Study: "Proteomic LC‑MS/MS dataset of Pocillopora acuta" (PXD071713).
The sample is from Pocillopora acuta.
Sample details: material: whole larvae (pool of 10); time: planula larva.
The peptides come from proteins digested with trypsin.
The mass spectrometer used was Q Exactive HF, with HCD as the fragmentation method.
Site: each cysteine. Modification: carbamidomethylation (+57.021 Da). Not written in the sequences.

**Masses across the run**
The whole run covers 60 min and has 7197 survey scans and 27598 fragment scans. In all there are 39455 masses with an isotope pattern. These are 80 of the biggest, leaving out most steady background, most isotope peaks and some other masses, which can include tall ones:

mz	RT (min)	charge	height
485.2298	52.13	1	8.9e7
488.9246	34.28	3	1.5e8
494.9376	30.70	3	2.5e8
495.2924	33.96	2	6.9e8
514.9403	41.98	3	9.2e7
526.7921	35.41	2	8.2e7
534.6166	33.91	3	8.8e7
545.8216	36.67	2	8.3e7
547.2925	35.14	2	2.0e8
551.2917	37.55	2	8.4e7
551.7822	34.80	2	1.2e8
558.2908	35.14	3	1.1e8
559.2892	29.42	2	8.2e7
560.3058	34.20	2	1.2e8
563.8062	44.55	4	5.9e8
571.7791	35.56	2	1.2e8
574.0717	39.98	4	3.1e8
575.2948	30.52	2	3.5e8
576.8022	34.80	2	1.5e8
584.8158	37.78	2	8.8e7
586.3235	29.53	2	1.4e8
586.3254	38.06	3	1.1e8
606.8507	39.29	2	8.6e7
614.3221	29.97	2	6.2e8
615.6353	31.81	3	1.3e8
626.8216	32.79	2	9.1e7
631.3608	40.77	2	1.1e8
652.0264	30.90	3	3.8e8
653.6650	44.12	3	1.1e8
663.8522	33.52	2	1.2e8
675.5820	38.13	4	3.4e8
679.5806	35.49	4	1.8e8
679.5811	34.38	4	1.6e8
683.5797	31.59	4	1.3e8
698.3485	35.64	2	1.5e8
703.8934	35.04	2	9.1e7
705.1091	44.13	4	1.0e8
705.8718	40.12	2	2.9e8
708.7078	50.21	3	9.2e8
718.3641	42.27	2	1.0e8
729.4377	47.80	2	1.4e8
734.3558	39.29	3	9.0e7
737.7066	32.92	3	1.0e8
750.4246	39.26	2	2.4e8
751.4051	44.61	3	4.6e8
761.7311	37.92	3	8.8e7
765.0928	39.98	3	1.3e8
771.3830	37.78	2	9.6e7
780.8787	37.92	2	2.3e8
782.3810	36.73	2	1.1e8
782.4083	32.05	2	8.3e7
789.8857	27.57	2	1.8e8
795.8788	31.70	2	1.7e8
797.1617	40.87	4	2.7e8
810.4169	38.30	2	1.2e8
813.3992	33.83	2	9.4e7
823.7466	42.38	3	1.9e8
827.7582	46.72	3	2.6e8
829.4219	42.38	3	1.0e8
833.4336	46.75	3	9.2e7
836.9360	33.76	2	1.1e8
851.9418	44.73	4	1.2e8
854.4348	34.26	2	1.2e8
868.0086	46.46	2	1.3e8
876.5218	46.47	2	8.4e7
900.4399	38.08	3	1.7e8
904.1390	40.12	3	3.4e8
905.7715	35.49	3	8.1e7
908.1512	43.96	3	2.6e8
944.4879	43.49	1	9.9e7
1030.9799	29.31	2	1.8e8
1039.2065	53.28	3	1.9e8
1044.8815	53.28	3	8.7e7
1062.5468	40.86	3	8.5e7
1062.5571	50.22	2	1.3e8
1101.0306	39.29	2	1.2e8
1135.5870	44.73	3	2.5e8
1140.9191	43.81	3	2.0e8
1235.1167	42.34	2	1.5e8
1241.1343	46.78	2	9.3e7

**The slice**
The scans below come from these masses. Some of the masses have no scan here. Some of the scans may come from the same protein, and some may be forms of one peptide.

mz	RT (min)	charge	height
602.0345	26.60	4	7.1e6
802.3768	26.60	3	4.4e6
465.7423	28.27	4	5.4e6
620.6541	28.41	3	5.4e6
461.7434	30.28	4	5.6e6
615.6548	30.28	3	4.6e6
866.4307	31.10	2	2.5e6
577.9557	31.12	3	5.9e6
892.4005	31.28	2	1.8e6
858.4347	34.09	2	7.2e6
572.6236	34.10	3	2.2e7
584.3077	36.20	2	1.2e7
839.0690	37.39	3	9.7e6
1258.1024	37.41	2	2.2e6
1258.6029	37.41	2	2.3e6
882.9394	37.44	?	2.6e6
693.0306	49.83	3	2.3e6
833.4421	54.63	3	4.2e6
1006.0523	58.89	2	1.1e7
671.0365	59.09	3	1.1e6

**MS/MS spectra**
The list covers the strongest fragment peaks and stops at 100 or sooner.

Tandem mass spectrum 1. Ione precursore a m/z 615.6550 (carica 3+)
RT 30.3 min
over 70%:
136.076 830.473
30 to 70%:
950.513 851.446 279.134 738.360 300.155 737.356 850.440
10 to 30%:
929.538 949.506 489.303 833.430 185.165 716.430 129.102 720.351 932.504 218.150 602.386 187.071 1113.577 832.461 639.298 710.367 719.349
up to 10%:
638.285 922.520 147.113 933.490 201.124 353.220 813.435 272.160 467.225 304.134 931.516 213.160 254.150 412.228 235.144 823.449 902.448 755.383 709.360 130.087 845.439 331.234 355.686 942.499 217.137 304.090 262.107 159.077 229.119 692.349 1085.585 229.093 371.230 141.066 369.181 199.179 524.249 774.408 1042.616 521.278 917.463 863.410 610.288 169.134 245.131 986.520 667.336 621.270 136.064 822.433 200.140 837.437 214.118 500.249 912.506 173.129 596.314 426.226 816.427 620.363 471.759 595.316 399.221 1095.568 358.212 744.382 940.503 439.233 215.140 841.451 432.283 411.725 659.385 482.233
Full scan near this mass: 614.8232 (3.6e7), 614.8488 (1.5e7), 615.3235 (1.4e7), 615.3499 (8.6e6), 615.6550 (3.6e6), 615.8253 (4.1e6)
Peak assignments:
| m/z | ion |
|---|---|
| 147.113 | y1 +K |
| 659.385 | y6 |
| 774.408 | y7 +D |
| 845.439 | y8 +A |
| 942.499 | y9 +P |
| 471.759 | y9++ |
| 822.433 | y15++ |
| 201.124 | b2 +SI |
| 755.383 | b7 |
| 902.448 | b8 +F |
| 500.249 | b9++ +P |
| 129.102 | y1-H2O |
| 130.087 | y1-NH3 |
| 738.360 | b7-NH3 |
| 173.129 | a2 |
Possible peptides:
1) SIFHGVNFPADGPVMKK via the M+1 peak, 40%

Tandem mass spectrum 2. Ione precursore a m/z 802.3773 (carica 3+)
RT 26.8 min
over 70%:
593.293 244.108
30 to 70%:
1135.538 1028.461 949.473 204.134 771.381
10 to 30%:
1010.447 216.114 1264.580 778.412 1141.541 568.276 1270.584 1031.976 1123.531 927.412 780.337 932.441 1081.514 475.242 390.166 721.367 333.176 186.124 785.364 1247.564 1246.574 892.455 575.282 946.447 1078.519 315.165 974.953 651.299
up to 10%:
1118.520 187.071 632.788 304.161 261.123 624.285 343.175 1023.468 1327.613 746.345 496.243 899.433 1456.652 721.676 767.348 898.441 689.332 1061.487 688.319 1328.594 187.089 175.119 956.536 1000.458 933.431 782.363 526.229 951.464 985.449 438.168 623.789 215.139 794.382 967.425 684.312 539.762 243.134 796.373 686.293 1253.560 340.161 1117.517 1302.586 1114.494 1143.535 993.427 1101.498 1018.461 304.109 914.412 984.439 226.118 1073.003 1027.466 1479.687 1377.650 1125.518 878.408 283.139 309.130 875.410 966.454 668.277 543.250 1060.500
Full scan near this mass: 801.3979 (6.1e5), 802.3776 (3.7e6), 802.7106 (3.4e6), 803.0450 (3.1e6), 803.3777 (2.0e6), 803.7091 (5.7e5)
Peak assignments:
| m/z | ion |
|---|---|
| 204.134 | y2 +GK |
| 333.176 | y3 +E |
| 496.243 | y4 +Y |
| 593.293 | y5 +P |
| 778.412 | y7 +GK |
| 892.455 | y8 +N |
| 949.473 | y9 +G |
| 475.242 | y9++ |
| 1078.519 | y10 +E |
| 539.762 | y10++ |
| 1135.538 | y11 +G |
| 568.276 | y11++ |
| 1264.580 | y12 +E |
| 632.788 | y12++ |
| 1377.650 | y13 +I |
| 689.332 | y13++ |
| 946.447 | y17++ |
| 974.953 | y18++ +G |
| 1031.976 | y19++ +N |
| 688.319 | y19+++ |
| 1081.514 | y20++ +V |
| 244.108 | b2 +GW |
| 343.175 | b3 +V |
| 651.299 | b6 +NGH |
| 780.337 | b7 +E |
| 927.412 | b8 +F |
| 1028.461 | b9 +T |
| 1141.541 | b10 +I |
| 1270.584 | b11 +E |
| 1327.613 | b12 +G |
| 1456.652 | b13 +E |
| 1101.498 | b20++ |
| 186.124 | y2-H2O |
| 315.165 | y3-H2O |
| 575.282 | y5-H2O |
| 932.441 | y9-NH3 |
| 1060.500 | y10-H2O |
| 1061.487 | y10-NH3 |
| 1117.517 | y11-H2O |
| 1118.520 | y11-NH3 |
| 1246.574 | y12-H2O |
| 1247.564 | y12-NH3 |
| 623.789 | y12-H2O++ |
| 624.285 | y12-NH3++ |
| 966.454 | y18-NH3++ |
| 1023.468 | y19-NH3++ |
| 1073.003 | y20-NH3++ |
| 1010.447 | b9-H2O |
| 1123.531 | b10-H2O |
| 1253.560 | b11-NH3 |
| 216.114 | a2 |
| 1000.458 | a9 |
| 796.373 | precursor-H2O+++ |
| 187.071 | int EG |
| 215.139 | int TI |
| 243.134 | int IE |
| 261.123 | int PY |
| 309.130 | int NGH |
| 390.166 | int PYE |
Possible peptides:
1) GWVNGHEFTIEGEGNGKPYEGK, 99%

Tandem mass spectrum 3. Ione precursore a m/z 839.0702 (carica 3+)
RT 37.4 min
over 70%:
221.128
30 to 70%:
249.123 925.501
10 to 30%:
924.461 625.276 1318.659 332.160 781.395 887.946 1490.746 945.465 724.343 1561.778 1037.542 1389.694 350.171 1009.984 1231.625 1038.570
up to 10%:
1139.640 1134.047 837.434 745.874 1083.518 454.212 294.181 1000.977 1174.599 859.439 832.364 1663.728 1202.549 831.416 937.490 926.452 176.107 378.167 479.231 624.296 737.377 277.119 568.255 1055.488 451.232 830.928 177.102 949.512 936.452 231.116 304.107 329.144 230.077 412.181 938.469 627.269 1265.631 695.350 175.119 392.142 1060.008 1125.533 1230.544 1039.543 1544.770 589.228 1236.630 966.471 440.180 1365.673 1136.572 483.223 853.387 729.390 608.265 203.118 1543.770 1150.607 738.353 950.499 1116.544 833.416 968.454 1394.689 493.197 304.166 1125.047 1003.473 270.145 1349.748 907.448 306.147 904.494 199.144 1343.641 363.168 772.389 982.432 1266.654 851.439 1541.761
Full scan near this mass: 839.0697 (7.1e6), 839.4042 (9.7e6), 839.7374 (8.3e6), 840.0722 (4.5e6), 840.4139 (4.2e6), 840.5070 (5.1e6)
Peak assignments:
| m/z | ion |
|---|---|
| 294.181 | y2 +FK |
| 454.212 | y3 +C |
| 568.255 | y4 +N |
| 625.276 | y5 +G |
| 724.343 | y6 +V |
| 837.434 | y7 +L |
| 924.461 | y8 +S |
| 1037.542 | y9 +I |
| 1174.599 | y10 +H |
| 1231.625 | y11 +G |
| 1318.659 | y12 +S |
| 1389.694 | y13 +A |
| 695.350 | y13++ |
| 1490.746 | y14 +T |
| 745.874 | y14++ |
| 1561.778 | y15 +A |
| 781.395 | y15++ |
| 830.928 | y16++ +V |
| 859.439 | y17++ +G |
| 887.946 | y18++ +G |
| 945.465 | y19++ +D |
| 1009.984 | y20++ +E |
| 1083.518 | y21++ +F |
| 1134.047 | y22++ +T |
| 249.123 | b2 +TF |
| 350.171 | b3 +T |
| 1543.770 | y15-H2O |
| 772.389 | y15-H2O++ |
| 936.452 | y19-H2O++ |
| 1000.977 | y20-H2O++ |
| 1125.533 | y22-NH3++ |
| 231.116 | b2-H2O |
| 332.160 | b3-H2O |
| 479.231 | b4-H2O |
| 221.128 | a2 |
| 230.077 | int DGG |
| 277.119 | int FE |
| 329.144 | int DGGV |
| 378.167 | int TFE |
| 392.142 | int FED |
| 1544.770 | y15-H2O M+1 |
Possible peptides:
1) TFTFEDGGVATASGHISLVGNCFK, 99%

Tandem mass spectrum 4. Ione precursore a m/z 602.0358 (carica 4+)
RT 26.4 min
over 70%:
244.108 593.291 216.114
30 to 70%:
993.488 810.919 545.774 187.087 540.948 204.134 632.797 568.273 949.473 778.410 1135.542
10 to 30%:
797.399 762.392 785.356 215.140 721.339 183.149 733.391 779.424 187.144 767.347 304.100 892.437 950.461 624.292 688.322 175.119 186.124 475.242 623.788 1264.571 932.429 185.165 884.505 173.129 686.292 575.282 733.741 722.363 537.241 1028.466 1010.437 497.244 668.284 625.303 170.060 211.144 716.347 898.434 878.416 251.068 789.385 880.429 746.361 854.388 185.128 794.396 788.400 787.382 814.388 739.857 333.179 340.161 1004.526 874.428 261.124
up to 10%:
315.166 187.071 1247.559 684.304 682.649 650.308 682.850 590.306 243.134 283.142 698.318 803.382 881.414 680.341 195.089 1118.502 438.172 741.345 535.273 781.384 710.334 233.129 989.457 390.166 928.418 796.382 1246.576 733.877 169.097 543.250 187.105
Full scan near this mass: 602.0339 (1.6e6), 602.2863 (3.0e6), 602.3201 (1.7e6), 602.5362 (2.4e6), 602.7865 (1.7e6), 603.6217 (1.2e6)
Same neutral mass as scan 2, at another charge and at about the same time. The peaks in common include scan 2's y8, y9, y9++, y11, y11++, y12, y12++ and y19+++.
Peak assignments:
| m/z | ion |
|---|---|
| 204.134 | y2 +GK |
| 333.179 | y3 +E |
| 593.291 | y5 +PY |
| 778.410 | y7 +GK |
| 892.437 | y8 +N |
| 949.473 | y9 +G |
| 475.242 | y9++ |
| 1135.542 | y11 +GE |
| 568.273 | y11++ |
| 1264.571 | y12 +E |
| 632.797 | y12++ |
| 739.857 | y14++ +TI |
| 650.308 | y18+++ |
| 688.322 | y19+++ +N |
| 721.339 | y20+++ +V |
| 244.108 | b2 +GW |
| 1028.466 | b9 |
| 186.124 | y2-H2O |
| 187.105 | y2-NH3 |
| 315.166 | y3-H2O |
| 575.282 | y5-H2O |
| 874.428 | y8-H2O |
| 932.429 | y9-NH3 |
| 1118.502 | y11-NH3 |
| 1246.576 | y12-H2O |
| 1247.559 | y12-NH3 |
| 623.788 | y12-H2O++ |
| 624.292 | y12-NH3++ |
| 680.341 | y13-H2O++ |
| 1010.437 | b9-H2O |
| 216.114 | a2 |
| 187.071 | int EG |
| 187.144 | int TI-CO |
| 195.089 | int GH |
| 215.140 | int TI |
| 233.129 | int PY-CO |
| 243.134 | int IE |
| 261.124 | int PY |
| 390.166 | int PYE |
| 438.172 | int NGHE |
Possible peptides:
1) GWVNGHEFTIEGEGNGKPYEGK, 99%

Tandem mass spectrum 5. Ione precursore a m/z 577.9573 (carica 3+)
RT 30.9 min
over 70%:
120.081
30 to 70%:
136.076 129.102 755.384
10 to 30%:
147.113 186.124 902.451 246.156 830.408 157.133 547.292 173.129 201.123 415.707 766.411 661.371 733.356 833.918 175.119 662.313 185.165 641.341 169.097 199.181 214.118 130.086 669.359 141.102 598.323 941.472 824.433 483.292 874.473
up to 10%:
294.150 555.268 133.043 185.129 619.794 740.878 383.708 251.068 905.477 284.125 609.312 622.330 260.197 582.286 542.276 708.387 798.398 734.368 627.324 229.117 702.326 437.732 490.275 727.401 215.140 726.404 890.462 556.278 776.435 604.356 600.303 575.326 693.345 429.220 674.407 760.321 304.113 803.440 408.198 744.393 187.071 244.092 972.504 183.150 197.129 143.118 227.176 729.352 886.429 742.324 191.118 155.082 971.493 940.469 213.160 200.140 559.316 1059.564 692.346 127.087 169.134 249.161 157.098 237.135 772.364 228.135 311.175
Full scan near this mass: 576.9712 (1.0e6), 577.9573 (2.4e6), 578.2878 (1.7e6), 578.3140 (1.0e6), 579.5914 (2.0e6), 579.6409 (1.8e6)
Peak assignments:
| m/z | ion |
|---|---|
| 147.113 | y1 +K |
| 294.150 | y2 +M[Oxidation] |
| 547.292 | y5 +GPV |
| 662.313 | y6 +D |
| 733.356 | y7 +A |
| 830.408 | y8 +P |
| 415.707 | y8++ |
| 201.123 | b2 +SI |
| 542.276 | b5 +FHG |
| 641.341 | b6 +V |
| 755.384 | b7 +N |
| 902.451 | b8 +F |
| 129.102 | y1-H2O |
| 130.086 | y1-NH3 |
| 483.292 | y5-CH4SO |
| 598.323 | y6-CH4SO |
| 669.359 | y7-CH4SO |
| 766.411 | y8-CH4SO |
| 383.708 | y8-CH4SO++ |
| 173.129 | a2 |
| 244.092 | int ADG |
| 284.125 | int PAD |
| 408.198 | int HGVN |
| 120.081 | immonium F |
Possible peptides:
1) SIFHGVNFPADGPVM[Oxidation]K, 99%

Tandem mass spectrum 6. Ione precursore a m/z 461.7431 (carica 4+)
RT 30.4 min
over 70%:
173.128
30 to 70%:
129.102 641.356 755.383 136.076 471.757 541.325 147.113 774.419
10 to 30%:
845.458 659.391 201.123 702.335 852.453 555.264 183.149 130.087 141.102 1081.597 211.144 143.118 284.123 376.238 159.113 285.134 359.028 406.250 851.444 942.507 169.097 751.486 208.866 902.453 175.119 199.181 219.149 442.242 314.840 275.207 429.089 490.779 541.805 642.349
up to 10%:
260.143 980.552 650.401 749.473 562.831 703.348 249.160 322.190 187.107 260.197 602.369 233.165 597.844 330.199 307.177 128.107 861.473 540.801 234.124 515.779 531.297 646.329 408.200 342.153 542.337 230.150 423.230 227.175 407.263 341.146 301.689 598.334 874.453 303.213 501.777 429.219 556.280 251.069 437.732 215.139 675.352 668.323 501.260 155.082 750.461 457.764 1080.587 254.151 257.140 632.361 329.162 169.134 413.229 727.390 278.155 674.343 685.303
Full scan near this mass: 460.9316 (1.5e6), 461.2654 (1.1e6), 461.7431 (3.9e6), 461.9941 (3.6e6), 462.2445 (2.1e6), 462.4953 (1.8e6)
Against scan 5, the neutral mass is about 112.09 Da heavier. Recurring here: scan 5's b2, b7, b8 and y1. Shifted by that mass: that scan's y2 to 406.250 (y3 here), y5 to 659.391 (y6 here), y6 to 774.419 (y7 here), y7 to 845.458 (y8 here), y8 to 942.507 (y9 here).
Peak assignments:
| m/z | ion |
|---|---|
| 147.113 | y1 +K |
| 275.207 | y2 +K |
| 406.250 | y3 +M |
| 602.369 | y5 +PV |
| 301.689 | y5++ |
| 659.391 | y6 +G |
| 330.199 | y6++ |
| 774.419 | y7 +D |
| 845.458 | y8 +A |
| 423.230 | y8++ |
| 942.507 | y9 +P |
| 471.757 | y9++ |
| 314.840 | y9+++ |
| 201.123 | b2 +SI |
| 755.383 | b7 |
| 902.453 | b8 +F |
| 129.102 | y1-H2O |
| 130.087 | y1-NH3 |
| 234.124 | b4-H2O++ |
| 173.128 | a2 |
| 727.390 | a7 |
| 874.453 | a8 |
| 254.151 | int GPV |
| 284.123 | int PAD |
| 341.146 | int PADG |
| 342.153 | int FHG |
| 408.200 | int HGVN |
Possible peptides:
1) SIFHGVNFPADGPVMKK, 99%

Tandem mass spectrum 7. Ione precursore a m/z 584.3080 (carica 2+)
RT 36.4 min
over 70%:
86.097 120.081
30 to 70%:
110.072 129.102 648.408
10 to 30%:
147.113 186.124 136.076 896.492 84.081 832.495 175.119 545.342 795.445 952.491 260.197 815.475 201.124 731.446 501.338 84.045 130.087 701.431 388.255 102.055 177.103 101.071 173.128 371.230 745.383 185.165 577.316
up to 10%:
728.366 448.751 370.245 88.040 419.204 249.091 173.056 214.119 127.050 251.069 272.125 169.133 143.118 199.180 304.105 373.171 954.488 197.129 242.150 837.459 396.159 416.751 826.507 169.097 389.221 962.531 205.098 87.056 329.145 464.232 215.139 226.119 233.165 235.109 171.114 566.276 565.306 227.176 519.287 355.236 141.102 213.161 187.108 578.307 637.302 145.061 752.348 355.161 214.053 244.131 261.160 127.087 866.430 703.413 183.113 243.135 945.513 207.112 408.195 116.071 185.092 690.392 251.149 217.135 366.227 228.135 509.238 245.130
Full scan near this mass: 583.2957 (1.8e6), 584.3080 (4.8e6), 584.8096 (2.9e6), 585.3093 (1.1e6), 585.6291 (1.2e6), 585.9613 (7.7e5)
Peak assignments:
| m/z | ion |
|---|---|
| 147.113 | y1 +K |
| 260.197 | y2 +L |
| 388.255 | y3 +Q |
| 501.338 | y4 +L |
| 648.408 | y5 +F |
| 795.445 | y6 +M[Oxidation] |
| 896.492 | y7 +T |
| 448.751 | y7++ |
| 173.056 | b2 +GD |
| 272.125 | b3 +V |
| 373.171 | b4 +T |
| 129.102 | y1-H2O |
| 130.087 | y1-NH3 |
| 370.245 | y3-H2O |
| 371.230 | y3-NH3 |
| 731.446 | y6-CH4SO |
| 832.495 | y7-CH4SO |
| 416.751 | y7-CH4SO++ |
| 355.161 | b4-H2O |
| 145.061 | a2 |
| 244.131 | a3 |
| 355.236 | int LQL |
| 389.221 | int FLQ |
| 396.159 | int TM[Oxidation]F |
| 408.195 | int M[Oxidation]FL |
| 84.045 | immonium Q-NH3 |
| 84.081 | immonium K-NH3 |
| 86.097 | immonium L/I |
| 88.040 | immonium D |
| 101.071 | immonium Q |
| 120.081 | immonium F |
Possible peptides:
1) GDVTM[Oxidation]FLQLK, 99%
Another precursor seems to contribute: NVDFIIMGTR [z=2] - y1 175.119, b2 214.119, b3 329.145, y4 464.232, y5 577.316, y6 690.392, y8 952.491

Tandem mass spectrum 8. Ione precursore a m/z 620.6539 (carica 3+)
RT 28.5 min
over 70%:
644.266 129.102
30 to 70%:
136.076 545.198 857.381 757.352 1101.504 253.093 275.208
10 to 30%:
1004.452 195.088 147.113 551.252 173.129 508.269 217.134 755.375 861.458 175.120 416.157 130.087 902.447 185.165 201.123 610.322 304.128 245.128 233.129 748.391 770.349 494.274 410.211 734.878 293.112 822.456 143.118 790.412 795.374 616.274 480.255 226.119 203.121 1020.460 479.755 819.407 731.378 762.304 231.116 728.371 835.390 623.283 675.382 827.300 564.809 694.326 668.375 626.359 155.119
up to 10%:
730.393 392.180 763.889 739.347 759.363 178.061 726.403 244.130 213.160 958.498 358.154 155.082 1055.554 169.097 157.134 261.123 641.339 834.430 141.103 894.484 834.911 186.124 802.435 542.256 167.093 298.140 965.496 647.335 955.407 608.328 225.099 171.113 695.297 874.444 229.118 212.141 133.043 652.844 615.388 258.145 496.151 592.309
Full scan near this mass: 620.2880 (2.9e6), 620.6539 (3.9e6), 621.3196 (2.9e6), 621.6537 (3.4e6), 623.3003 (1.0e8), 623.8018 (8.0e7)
Against scan 6, the neutral mass is about 16.00 Da heavier. The peaks in common include that scan's b2, b7, b8, y1 and y2. Shifted by that mass, divided by the ion's charge: that scan's y6 to 675.382, y7 to 790.412, y8 to 861.458, y9 to 958.498, y9++ to 479.755.
Peak assignments:
| m/z | ion |
|---|---|
| 147.113 | y1 +K |
| 275.208 | y2 +K |
| 675.382 | y6 |
| 790.412 | y7 +D |
| 861.458 | y8 +A |
| 958.498 | y9 +P |
| 479.755 | y9++ |
| 610.322 | y11++ +NF |
| 201.123 | b2 +SI |
| 641.339 | b6 |
| 755.375 | b7 +N |
| 902.447 | b8 +F |
| 129.102 | y1-H2O |
| 130.087 | y1-NH3 |
| 173.129 | a2 |
| 480.255 | y9++ M+1 |
Possible peptides:
1) SIFHGVNFPADGPVM[Oxidation]KK, 99%
Another precursor seems to contribute: DHYEVIPFSCGYDKK [z=3] - b2 253.093, b3 416.157, b4 545.198, b5 644.266, b6 757.352, y6 770.349, y7 857.381, y8 1004.452, y9 1101.504

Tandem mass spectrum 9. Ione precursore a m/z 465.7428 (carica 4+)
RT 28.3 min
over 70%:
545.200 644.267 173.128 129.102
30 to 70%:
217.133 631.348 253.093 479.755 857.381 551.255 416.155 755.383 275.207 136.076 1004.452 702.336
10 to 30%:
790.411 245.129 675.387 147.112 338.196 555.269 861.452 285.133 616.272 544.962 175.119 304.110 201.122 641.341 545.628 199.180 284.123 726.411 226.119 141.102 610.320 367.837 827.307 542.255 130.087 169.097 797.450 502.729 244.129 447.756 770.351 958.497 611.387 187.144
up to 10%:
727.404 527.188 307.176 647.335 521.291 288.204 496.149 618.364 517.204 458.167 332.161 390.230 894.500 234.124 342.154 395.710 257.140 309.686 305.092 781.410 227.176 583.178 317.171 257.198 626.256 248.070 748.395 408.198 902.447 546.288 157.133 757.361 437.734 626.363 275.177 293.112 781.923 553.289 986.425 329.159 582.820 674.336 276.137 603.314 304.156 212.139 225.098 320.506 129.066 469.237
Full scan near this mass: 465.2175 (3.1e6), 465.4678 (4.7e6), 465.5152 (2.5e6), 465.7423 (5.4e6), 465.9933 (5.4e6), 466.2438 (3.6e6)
The same neutral mass as scan 8, in a different charge state and at about the same time. Recurring here: that scan's b8, y1, y2, y6, y7, y8, y9 and y9++.
Peak assignments:
| m/z | ion |
|---|---|
| 147.112 | y1 +K |
| 275.207 | y2 +K |
| 618.364 | y5 +PVM[Oxidation] |
| 309.686 | y5++ |
| 675.387 | y6 +G |
| 338.196 | y6++ |
| 790.411 | y7 +D |
| 395.710 | y7++ |
| 861.452 | y8 +A |
| 958.497 | y9 +P |
| 479.755 | y9++ |
| 553.289 | y10++ +F |
| 201.122 | b2 +SI |
| 641.341 | b6 |
| 755.383 | b7 +N |
| 902.447 | b8 +F |
| 129.102 | y1-H2O |
| 130.087 | y1-NH3 |
| 257.198 | y2-H2O |
| 611.387 | y6-CH4SO |
| 726.411 | y7-CH4SO |
| 797.450 | y8-CH4SO |
| 894.500 | y9-CH4SO |
| 447.756 | y9-CH4SO++ |
| 521.291 | y10-CH4SO++ |
| 234.124 | b4-H2O++ |
| 173.128 | a2 |
| 284.123 | int PAD |
| 342.154 | int FHG |
| 408.198 | int HGVN |
Possible peptides:
1) SIFHGVNFPADGPVM[Oxidation]KK, 99%
Another precursor seems to contribute: DHYEVIPFSCGYDKK [z=4] - b2 253.093, b3 416.155, b4 545.200, y5 610.320, b5 644.267, y6 770.351, y7 857.381, y8 1004.452

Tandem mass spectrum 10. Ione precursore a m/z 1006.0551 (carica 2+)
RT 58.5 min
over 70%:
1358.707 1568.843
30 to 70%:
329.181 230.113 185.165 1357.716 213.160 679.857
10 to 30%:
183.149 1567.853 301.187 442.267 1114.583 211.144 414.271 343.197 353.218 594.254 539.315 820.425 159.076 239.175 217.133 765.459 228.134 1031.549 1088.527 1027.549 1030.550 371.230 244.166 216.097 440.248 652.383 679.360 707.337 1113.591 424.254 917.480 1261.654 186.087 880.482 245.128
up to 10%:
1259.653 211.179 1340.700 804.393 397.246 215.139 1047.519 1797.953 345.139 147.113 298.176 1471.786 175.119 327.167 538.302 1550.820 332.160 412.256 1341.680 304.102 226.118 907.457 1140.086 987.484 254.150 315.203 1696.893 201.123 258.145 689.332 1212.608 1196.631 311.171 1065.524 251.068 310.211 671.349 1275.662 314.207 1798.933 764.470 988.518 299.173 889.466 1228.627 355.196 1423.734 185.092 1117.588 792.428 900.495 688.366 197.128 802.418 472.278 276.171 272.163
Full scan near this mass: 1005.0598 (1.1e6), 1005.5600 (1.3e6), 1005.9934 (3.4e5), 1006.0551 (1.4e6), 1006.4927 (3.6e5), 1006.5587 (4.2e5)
Peak assignments:
| m/z | ion |
|---|---|
| 147.113 | y1 +K |
| 765.459 | y7 |
| 880.482 | y8 +D |
| 1027.549 | y9 +F |
| 1114.583 | y10 +S |
| 1261.654 | y11 +F |
| 1358.707 | y12 +P |
| 679.857 | y12++ |
| 1471.786 | y13 +L |
| 1568.843 | y14 +P |
| 201.123 | b2 +VT |
| 276.171 | y2-H2O |
| 1340.700 | y12-H2O |
| 1341.680 | y12-NH3 |
| 671.349 | y12-NH3++ |
| 1550.820 | y14-H2O |
| 314.207 | int ILS |
| 332.160 | int PFS |
| 594.254 | int PFSFD |
Possible peptides:
1) VTKGGPLPFSFDILSSAFK, 90%

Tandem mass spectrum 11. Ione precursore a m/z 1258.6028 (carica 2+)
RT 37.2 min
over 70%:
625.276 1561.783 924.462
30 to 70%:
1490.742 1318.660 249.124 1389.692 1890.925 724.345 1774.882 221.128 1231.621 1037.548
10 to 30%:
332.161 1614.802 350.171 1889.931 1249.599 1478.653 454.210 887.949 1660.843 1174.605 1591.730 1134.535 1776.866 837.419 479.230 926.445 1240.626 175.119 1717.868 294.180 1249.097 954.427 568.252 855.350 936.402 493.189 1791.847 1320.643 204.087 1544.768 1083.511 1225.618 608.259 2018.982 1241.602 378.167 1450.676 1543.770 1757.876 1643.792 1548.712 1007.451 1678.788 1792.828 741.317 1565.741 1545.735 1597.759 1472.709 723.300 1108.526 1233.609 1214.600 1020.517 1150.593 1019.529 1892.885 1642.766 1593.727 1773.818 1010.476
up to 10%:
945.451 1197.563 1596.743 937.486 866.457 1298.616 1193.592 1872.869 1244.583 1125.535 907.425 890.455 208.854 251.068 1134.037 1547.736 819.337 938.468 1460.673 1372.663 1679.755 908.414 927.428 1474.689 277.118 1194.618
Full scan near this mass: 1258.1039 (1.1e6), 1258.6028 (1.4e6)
Peak assignments:
| m/z | ion |
|---|---|
| 294.180 | y2 +FK |
| 454.210 | y3 +C |
| 568.252 | y4 +N |
| 625.276 | y5 +G |
| 724.345 | y6 +V |
| 837.419 | y7 +L |
| 924.462 | y8 +S |
| 1037.548 | y9 +I |
| 1174.605 | y10 +H |
| 1231.621 | y11 +G |
| 1318.660 | y12 +S |
| 1389.692 | y13 +A |
| 1490.742 | y14 +T |
| 1561.783 | y15 +A |
| 1660.843 | y16 +V |
| 1717.868 | y17 +G |
| 1774.882 | y18 +G |
| 887.949 | y18++ |
| 1889.931 | y19 +D |
| 945.451 | y19++ |
| 2018.982 | y20 +E |
| 1083.511 | y21++ +F |
| 1134.037 | y22++ +T |
| 249.124 | b2 +TF |
| 350.171 | b3 +T |
| 741.317 | b6 +FED |
| 855.350 | b8 +GG |
| 954.427 | b9 +V |
| 1197.563 | b12 +ATA |
| 1478.653 | b15 +SGH |
| 1591.730 | b16 +I |
| 1678.788 | b17 +S |
| 1791.847 | b18 +L |
| 1890.925 | b19 +V |
| 608.259 | y5-NH3 |
| 907.425 | y8-NH3 |
| 1019.529 | y9-H2O |
| 1020.517 | y9-NH3 |
| 1214.600 | y11-NH3 |
| 1372.663 | y13-NH3 |
| 1472.709 | y14-H2O |
| 1543.770 | y15-H2O |
| 1544.768 | y15-NH3 |
| 1643.792 | y16-NH3 |
| 1757.876 | y18-NH3 |
| 1872.869 | y19-NH3 |
| 1125.535 | y22-NH3++ |
| 332.161 | b3-H2O |
| 479.230 | b4-H2O |
| 723.300 | b6-H2O |
| 936.402 | b9-H2O |
| 1007.451 | b10-H2O |
| 1773.818 | b18-H2O |
| 221.128 | a2 |
| 1249.097 | precursor-H2O++ |
| 1249.599 | precursor-NH3++ |
| 277.118 | int FE |
| 378.167 | int TFE |
| 1134.535 | y22++ M+1 |
Possible peptides:
1) TFTFEDGGVATASGHISLVGNCFK via the M+1 peak, 99%

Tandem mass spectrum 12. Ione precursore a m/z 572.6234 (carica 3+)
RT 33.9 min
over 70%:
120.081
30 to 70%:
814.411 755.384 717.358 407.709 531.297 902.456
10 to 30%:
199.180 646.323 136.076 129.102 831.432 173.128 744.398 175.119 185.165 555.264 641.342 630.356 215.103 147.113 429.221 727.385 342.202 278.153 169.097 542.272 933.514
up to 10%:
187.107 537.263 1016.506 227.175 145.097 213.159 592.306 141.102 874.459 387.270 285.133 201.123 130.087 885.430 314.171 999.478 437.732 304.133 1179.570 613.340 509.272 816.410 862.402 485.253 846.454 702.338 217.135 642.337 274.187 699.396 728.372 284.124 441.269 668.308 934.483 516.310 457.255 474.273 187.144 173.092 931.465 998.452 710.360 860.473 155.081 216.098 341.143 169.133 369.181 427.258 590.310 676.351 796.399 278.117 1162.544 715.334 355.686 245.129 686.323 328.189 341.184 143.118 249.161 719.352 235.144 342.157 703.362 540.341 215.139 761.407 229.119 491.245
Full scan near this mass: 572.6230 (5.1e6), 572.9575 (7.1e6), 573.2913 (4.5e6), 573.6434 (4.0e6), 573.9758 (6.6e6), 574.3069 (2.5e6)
Against scan 5, the neutral mass is about 16.00 Da lighter. Shared peaks include that scan's b2, b5, b6, b7, b8 and y1. Moved by the same mass: that scan's y2 to 278.153, y5 to 531.297, y6 to 646.323, y7 to 717.358, y8 to 814.411.
Peak assignments:
| m/z | ion |
|---|---|
| 147.113 | y1 +K |
| 278.153 | y2 +M |
| 474.273 | y4 +PV |
| 531.297 | y5 +G |
| 646.323 | y6 +D |
| 717.358 | y7 +A |
| 814.411 | y8 +P |
| 407.709 | y8++ |
| 201.123 | b2 +SI |
| 485.253 | b4 +FH |
| 542.272 | b5 +G |
| 641.342 | b6 +V |
| 755.384 | b7 +N |
| 902.456 | b8 +F |
| 129.102 | y1-H2O |
| 130.087 | y1-NH3 |
| 796.399 | y8-H2O |
| 885.430 | b8-NH3 |
| 491.245 | b9-H2O++ |
| 173.128 | a2 |
| 457.255 | a4 |
| 727.385 | a7 |
| 874.459 | a8 |
| 141.102 | int PA-CO |
| 155.081 | int GP |
| 169.097 | int PA |
| 217.135 | int FP-CO |
| 245.129 | int FP |
| 284.124 | int PAD |
| 285.133 | int FH |
| 341.143 | int PADG |
| 342.157 | int FHG |
| 537.263 | int PADGPV |
| 120.081 | immonium F |
Possible peptides:
1) SIFHGVNFPADGPVMK, 99%

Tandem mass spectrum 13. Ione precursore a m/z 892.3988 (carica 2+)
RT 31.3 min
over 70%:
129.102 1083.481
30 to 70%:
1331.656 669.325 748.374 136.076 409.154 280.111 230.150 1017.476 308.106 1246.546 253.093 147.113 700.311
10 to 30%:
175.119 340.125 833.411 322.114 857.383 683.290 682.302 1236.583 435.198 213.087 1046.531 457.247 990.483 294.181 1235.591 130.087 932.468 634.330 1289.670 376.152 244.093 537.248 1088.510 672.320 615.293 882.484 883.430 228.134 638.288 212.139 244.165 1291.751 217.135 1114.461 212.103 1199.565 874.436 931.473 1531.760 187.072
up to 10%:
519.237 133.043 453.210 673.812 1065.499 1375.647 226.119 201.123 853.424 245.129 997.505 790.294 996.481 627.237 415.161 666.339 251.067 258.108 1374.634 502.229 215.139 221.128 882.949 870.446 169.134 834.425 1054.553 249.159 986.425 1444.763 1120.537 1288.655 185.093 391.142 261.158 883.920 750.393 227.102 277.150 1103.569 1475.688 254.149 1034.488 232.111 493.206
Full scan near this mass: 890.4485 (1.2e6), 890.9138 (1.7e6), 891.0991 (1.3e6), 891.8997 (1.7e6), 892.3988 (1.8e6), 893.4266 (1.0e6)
Peak assignments:
| m/z | ion |
|---|---|
| 147.113 | y1 +K |
| 294.181 | y2 +F |
| 457.247 | y3 +Y |
| 669.325 | y5 +PD |
| 857.383 | y7 +GM |
| 986.425 | y8 +E |
| 1083.481 | y9 +P |
| 1246.546 | y10 +Y |
| 1374.634 | y11 +K |
| 1475.688 | y12 +T |
| 308.106 | b2 +CF |
| 409.154 | b3 +T |
| 537.248 | b4 +K |
| 700.311 | b5 +Y |
| 1114.461 | b9 |
| 129.102 | y1-H2O |
| 130.087 | y1-NH3 |
| 391.142 | b3-H2O |
| 519.237 | b4-H2O |
| 682.302 | b5-H2O |
| 683.290 | b5-NH3 |
| 133.043 | a1 |
| 280.111 | a2 |
| 672.320 | a5 |
| 376.152 | int PDY |
| 415.161 | int PEGM |
| 136.076 | immonium Y |
| 1375.647 | y11 M+1 |
Possible peptides:
1) CFTKYPEGMPDYFK via the M+1 peak, 99%

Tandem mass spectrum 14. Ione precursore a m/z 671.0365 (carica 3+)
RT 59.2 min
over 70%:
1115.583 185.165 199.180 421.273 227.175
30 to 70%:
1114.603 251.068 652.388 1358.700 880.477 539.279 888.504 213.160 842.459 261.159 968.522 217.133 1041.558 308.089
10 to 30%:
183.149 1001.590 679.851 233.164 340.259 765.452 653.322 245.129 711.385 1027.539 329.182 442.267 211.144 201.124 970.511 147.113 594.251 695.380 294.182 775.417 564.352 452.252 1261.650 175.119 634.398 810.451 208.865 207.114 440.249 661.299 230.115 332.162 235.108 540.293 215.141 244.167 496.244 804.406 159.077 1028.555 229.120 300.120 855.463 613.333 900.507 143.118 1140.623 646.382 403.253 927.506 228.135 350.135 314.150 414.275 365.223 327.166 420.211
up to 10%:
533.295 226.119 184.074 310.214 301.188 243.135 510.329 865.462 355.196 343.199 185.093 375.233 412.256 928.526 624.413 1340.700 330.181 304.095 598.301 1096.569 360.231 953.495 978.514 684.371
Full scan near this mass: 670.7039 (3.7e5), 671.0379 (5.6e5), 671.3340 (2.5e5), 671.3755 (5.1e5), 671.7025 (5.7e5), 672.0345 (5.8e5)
Same neutral mass as scan 10, in a different charge state. The peaks in common include scan 10's b2, y1, y7, y8, y9, y11, y12 and y12++.
Peak assignments:
| m/z | ion |
|---|---|
| 147.113 | y1 +K |
| 294.182 | y2 +F |
| 365.223 | y3 +A |
| 452.252 | y4 +S |
| 539.279 | y5 +S |
| 765.452 | y7 +IL |
| 880.477 | y8 +D |
| 1027.539 | y9 +F |
| 1261.650 | y11 +FS |
| 1358.700 | y12 +P |
| 679.851 | y12++ |
| 201.124 | b2 +VT |
| 1096.569 | y10-H2O |
| 1340.700 | y12-H2O |
| 1114.603 | b11-NH3 |
Possible peptides:
1) VTKGGPLPFSFDILSSAFK, 99%

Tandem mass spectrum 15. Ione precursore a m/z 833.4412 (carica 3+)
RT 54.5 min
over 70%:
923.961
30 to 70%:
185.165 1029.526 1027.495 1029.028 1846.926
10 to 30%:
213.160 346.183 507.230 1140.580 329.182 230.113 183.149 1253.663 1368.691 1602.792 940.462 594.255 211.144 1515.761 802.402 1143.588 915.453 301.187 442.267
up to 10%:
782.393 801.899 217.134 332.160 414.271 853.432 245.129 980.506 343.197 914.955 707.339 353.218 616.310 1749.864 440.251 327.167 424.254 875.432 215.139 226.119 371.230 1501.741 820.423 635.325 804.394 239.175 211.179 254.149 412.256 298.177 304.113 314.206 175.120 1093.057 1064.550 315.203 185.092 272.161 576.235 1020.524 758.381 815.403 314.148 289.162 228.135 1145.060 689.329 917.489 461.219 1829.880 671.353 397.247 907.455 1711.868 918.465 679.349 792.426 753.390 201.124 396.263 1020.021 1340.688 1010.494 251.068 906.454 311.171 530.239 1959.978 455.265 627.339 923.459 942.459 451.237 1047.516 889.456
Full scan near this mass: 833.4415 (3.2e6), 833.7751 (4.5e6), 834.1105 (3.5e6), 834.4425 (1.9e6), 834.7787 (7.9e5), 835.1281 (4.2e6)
Peak assignments: -
Possible peptides: none found

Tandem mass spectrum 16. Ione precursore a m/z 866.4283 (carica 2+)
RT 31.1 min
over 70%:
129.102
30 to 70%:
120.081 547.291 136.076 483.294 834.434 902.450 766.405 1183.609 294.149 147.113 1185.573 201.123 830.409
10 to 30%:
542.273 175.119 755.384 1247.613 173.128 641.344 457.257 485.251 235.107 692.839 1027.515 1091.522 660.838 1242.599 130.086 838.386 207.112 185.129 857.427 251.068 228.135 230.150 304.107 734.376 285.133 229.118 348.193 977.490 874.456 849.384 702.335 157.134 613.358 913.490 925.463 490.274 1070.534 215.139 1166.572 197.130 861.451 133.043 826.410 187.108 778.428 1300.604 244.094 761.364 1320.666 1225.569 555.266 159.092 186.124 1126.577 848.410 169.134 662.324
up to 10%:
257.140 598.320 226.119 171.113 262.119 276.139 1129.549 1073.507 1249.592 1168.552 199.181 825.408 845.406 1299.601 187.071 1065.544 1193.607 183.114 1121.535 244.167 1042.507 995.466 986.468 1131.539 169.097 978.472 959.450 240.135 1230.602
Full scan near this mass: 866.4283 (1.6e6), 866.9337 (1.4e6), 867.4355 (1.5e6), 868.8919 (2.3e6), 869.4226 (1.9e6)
The same neutral mass as scan 5, at another charge and at about the same time. Shared peaks include that scan's b6, b7, b8, y1, y2, y5, y6 and y8.
Peak assignments:
| m/z | ion |
|---|---|
| 147.113 | y1 +K |
| 294.149 | y2 +M[Oxidation] |
| 490.274 | y4 +PV |
| 547.291 | y5 +G |
| 662.324 | y6 +D |
| 830.409 | y8 +PA |
| 1091.522 | y10 +NF |
| 1247.613 | y12 +GV |
| 692.839 | y13++ +H |
| 201.123 | b2 +SI |
| 348.193 | b3 +F |
| 485.251 | b4 +H |
| 542.273 | b5 +G |
| 641.344 | b6 +V |
| 755.384 | b7 +N |
| 902.450 | b8 +F |
| 1070.534 | b10 +PA |
| 1185.573 | b11 +D |
| 1242.599 | b12 +G |
| 129.102 | y1-H2O |
| 130.086 | y1-NH3 |
| 230.150 | y2-CH4SO |
| 276.139 | y2-H2O |
| 483.294 | y5-CH4SO |
| 598.320 | y6-CH4SO |
| 1073.507 | y10-H2O |
| 1183.609 | y12-CH4SO |
| 1320.666 | y13-CH4SO |
| 660.838 | y13-CH4SO++ |
| 183.114 | b2-H2O |
| 1168.552 | b11-NH3 |
| 1225.569 | b12-NH3 |
| 173.128 | a2 |
| 457.257 | a4 |
| 874.456 | a8 |
| 834.434 | precursor-CH4SO++ |
| 857.427 | precursor-H2O++ |
| 244.094 | int ADG |
| 120.081 | immonium F |
Possible peptides:
1) SIFHGVNFPADGPVM[Oxidation]K, 99%

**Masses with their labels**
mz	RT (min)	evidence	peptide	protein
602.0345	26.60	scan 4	GWVNGHEFTIEGEGNGKPYEGK	Green fluorescent protein (A0A3M6TPN5)
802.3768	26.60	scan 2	GWVNGHEFTIEGEGNGKPYEGK	Green fluorescent protein (A0A3M6TPN5)
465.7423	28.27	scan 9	SIFHGVNFPADGPVM[Oxidation]KK	Green fluorescent protein (A0A3M6TPN5)
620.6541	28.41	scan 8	SIFHGVNFPADGPVM[Oxidation]KK	Green fluorescent protein (A0A3M6TPN5)
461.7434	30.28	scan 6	SIFHGVNFPADGPVMKK	Green fluorescent protein (A0A3M6TPN5)
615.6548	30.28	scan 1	SIFHGVNFPADGPVMKK via the M+1 peak (only a guess)	Green fluorescent protein (A0A3M6TPN5), if the peptide is right
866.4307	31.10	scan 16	SIFHGVNFPADGPVM[Oxidation]K	Green fluorescent protein (A0A3M6TPN5)
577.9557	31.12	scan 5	SIFHGVNFPADGPVM[Oxidation]K	Green fluorescent protein (A0A3M6TPN5)
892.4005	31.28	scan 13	CFTKYPEGMPDYFK via the M+1 peak	Green fluorescent protein (A0A3M6TPN5)
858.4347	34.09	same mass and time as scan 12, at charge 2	SIFHGVNFPADGPVMK	Green fluorescent protein (A0A3M6TPN5)
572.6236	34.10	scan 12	SIFHGVNFPADGPVMK	Green fluorescent protein (A0A3M6TPN5)
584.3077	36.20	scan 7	GDVTM[Oxidation]FLQLK	Green fluorescent protein (A0A3M6TPN5)
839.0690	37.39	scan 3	TFTFEDGGVATASGHISLVGNCFK	Green fluorescent protein (A0A3M6TPN5)
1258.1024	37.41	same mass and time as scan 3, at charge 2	TFTFEDGGVATASGHISLVGNCFK	Green fluorescent protein (A0A3M6TPN5)
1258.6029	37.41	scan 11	TFTFEDGGVATASGHISLVGNCFK via the M+1 peak	Green fluorescent protein (A0A3M6TPN5)
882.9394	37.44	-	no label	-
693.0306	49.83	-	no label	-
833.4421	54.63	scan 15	no label	-
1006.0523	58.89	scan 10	VTKGGPLPFSFDILSSAFK	a variant or close relative of Green fluorescent protein (A0A3M6TPN5)
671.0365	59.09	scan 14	VTKGGPLPFSFDILSSAFK	a variant or close relative of Green fluorescent protein (A0A3M6TPN5)

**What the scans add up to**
- Scans 2, 3, 4, 5, 6, 7, 8, 9, 10, 11, 12, 13, 14 and 16: 7 peptides of Green fluorescent protein (pdam_00020479, A0A3M6TPN5, Pocillopora damicornis) or of its close relatives. Scan 1 may belong here too.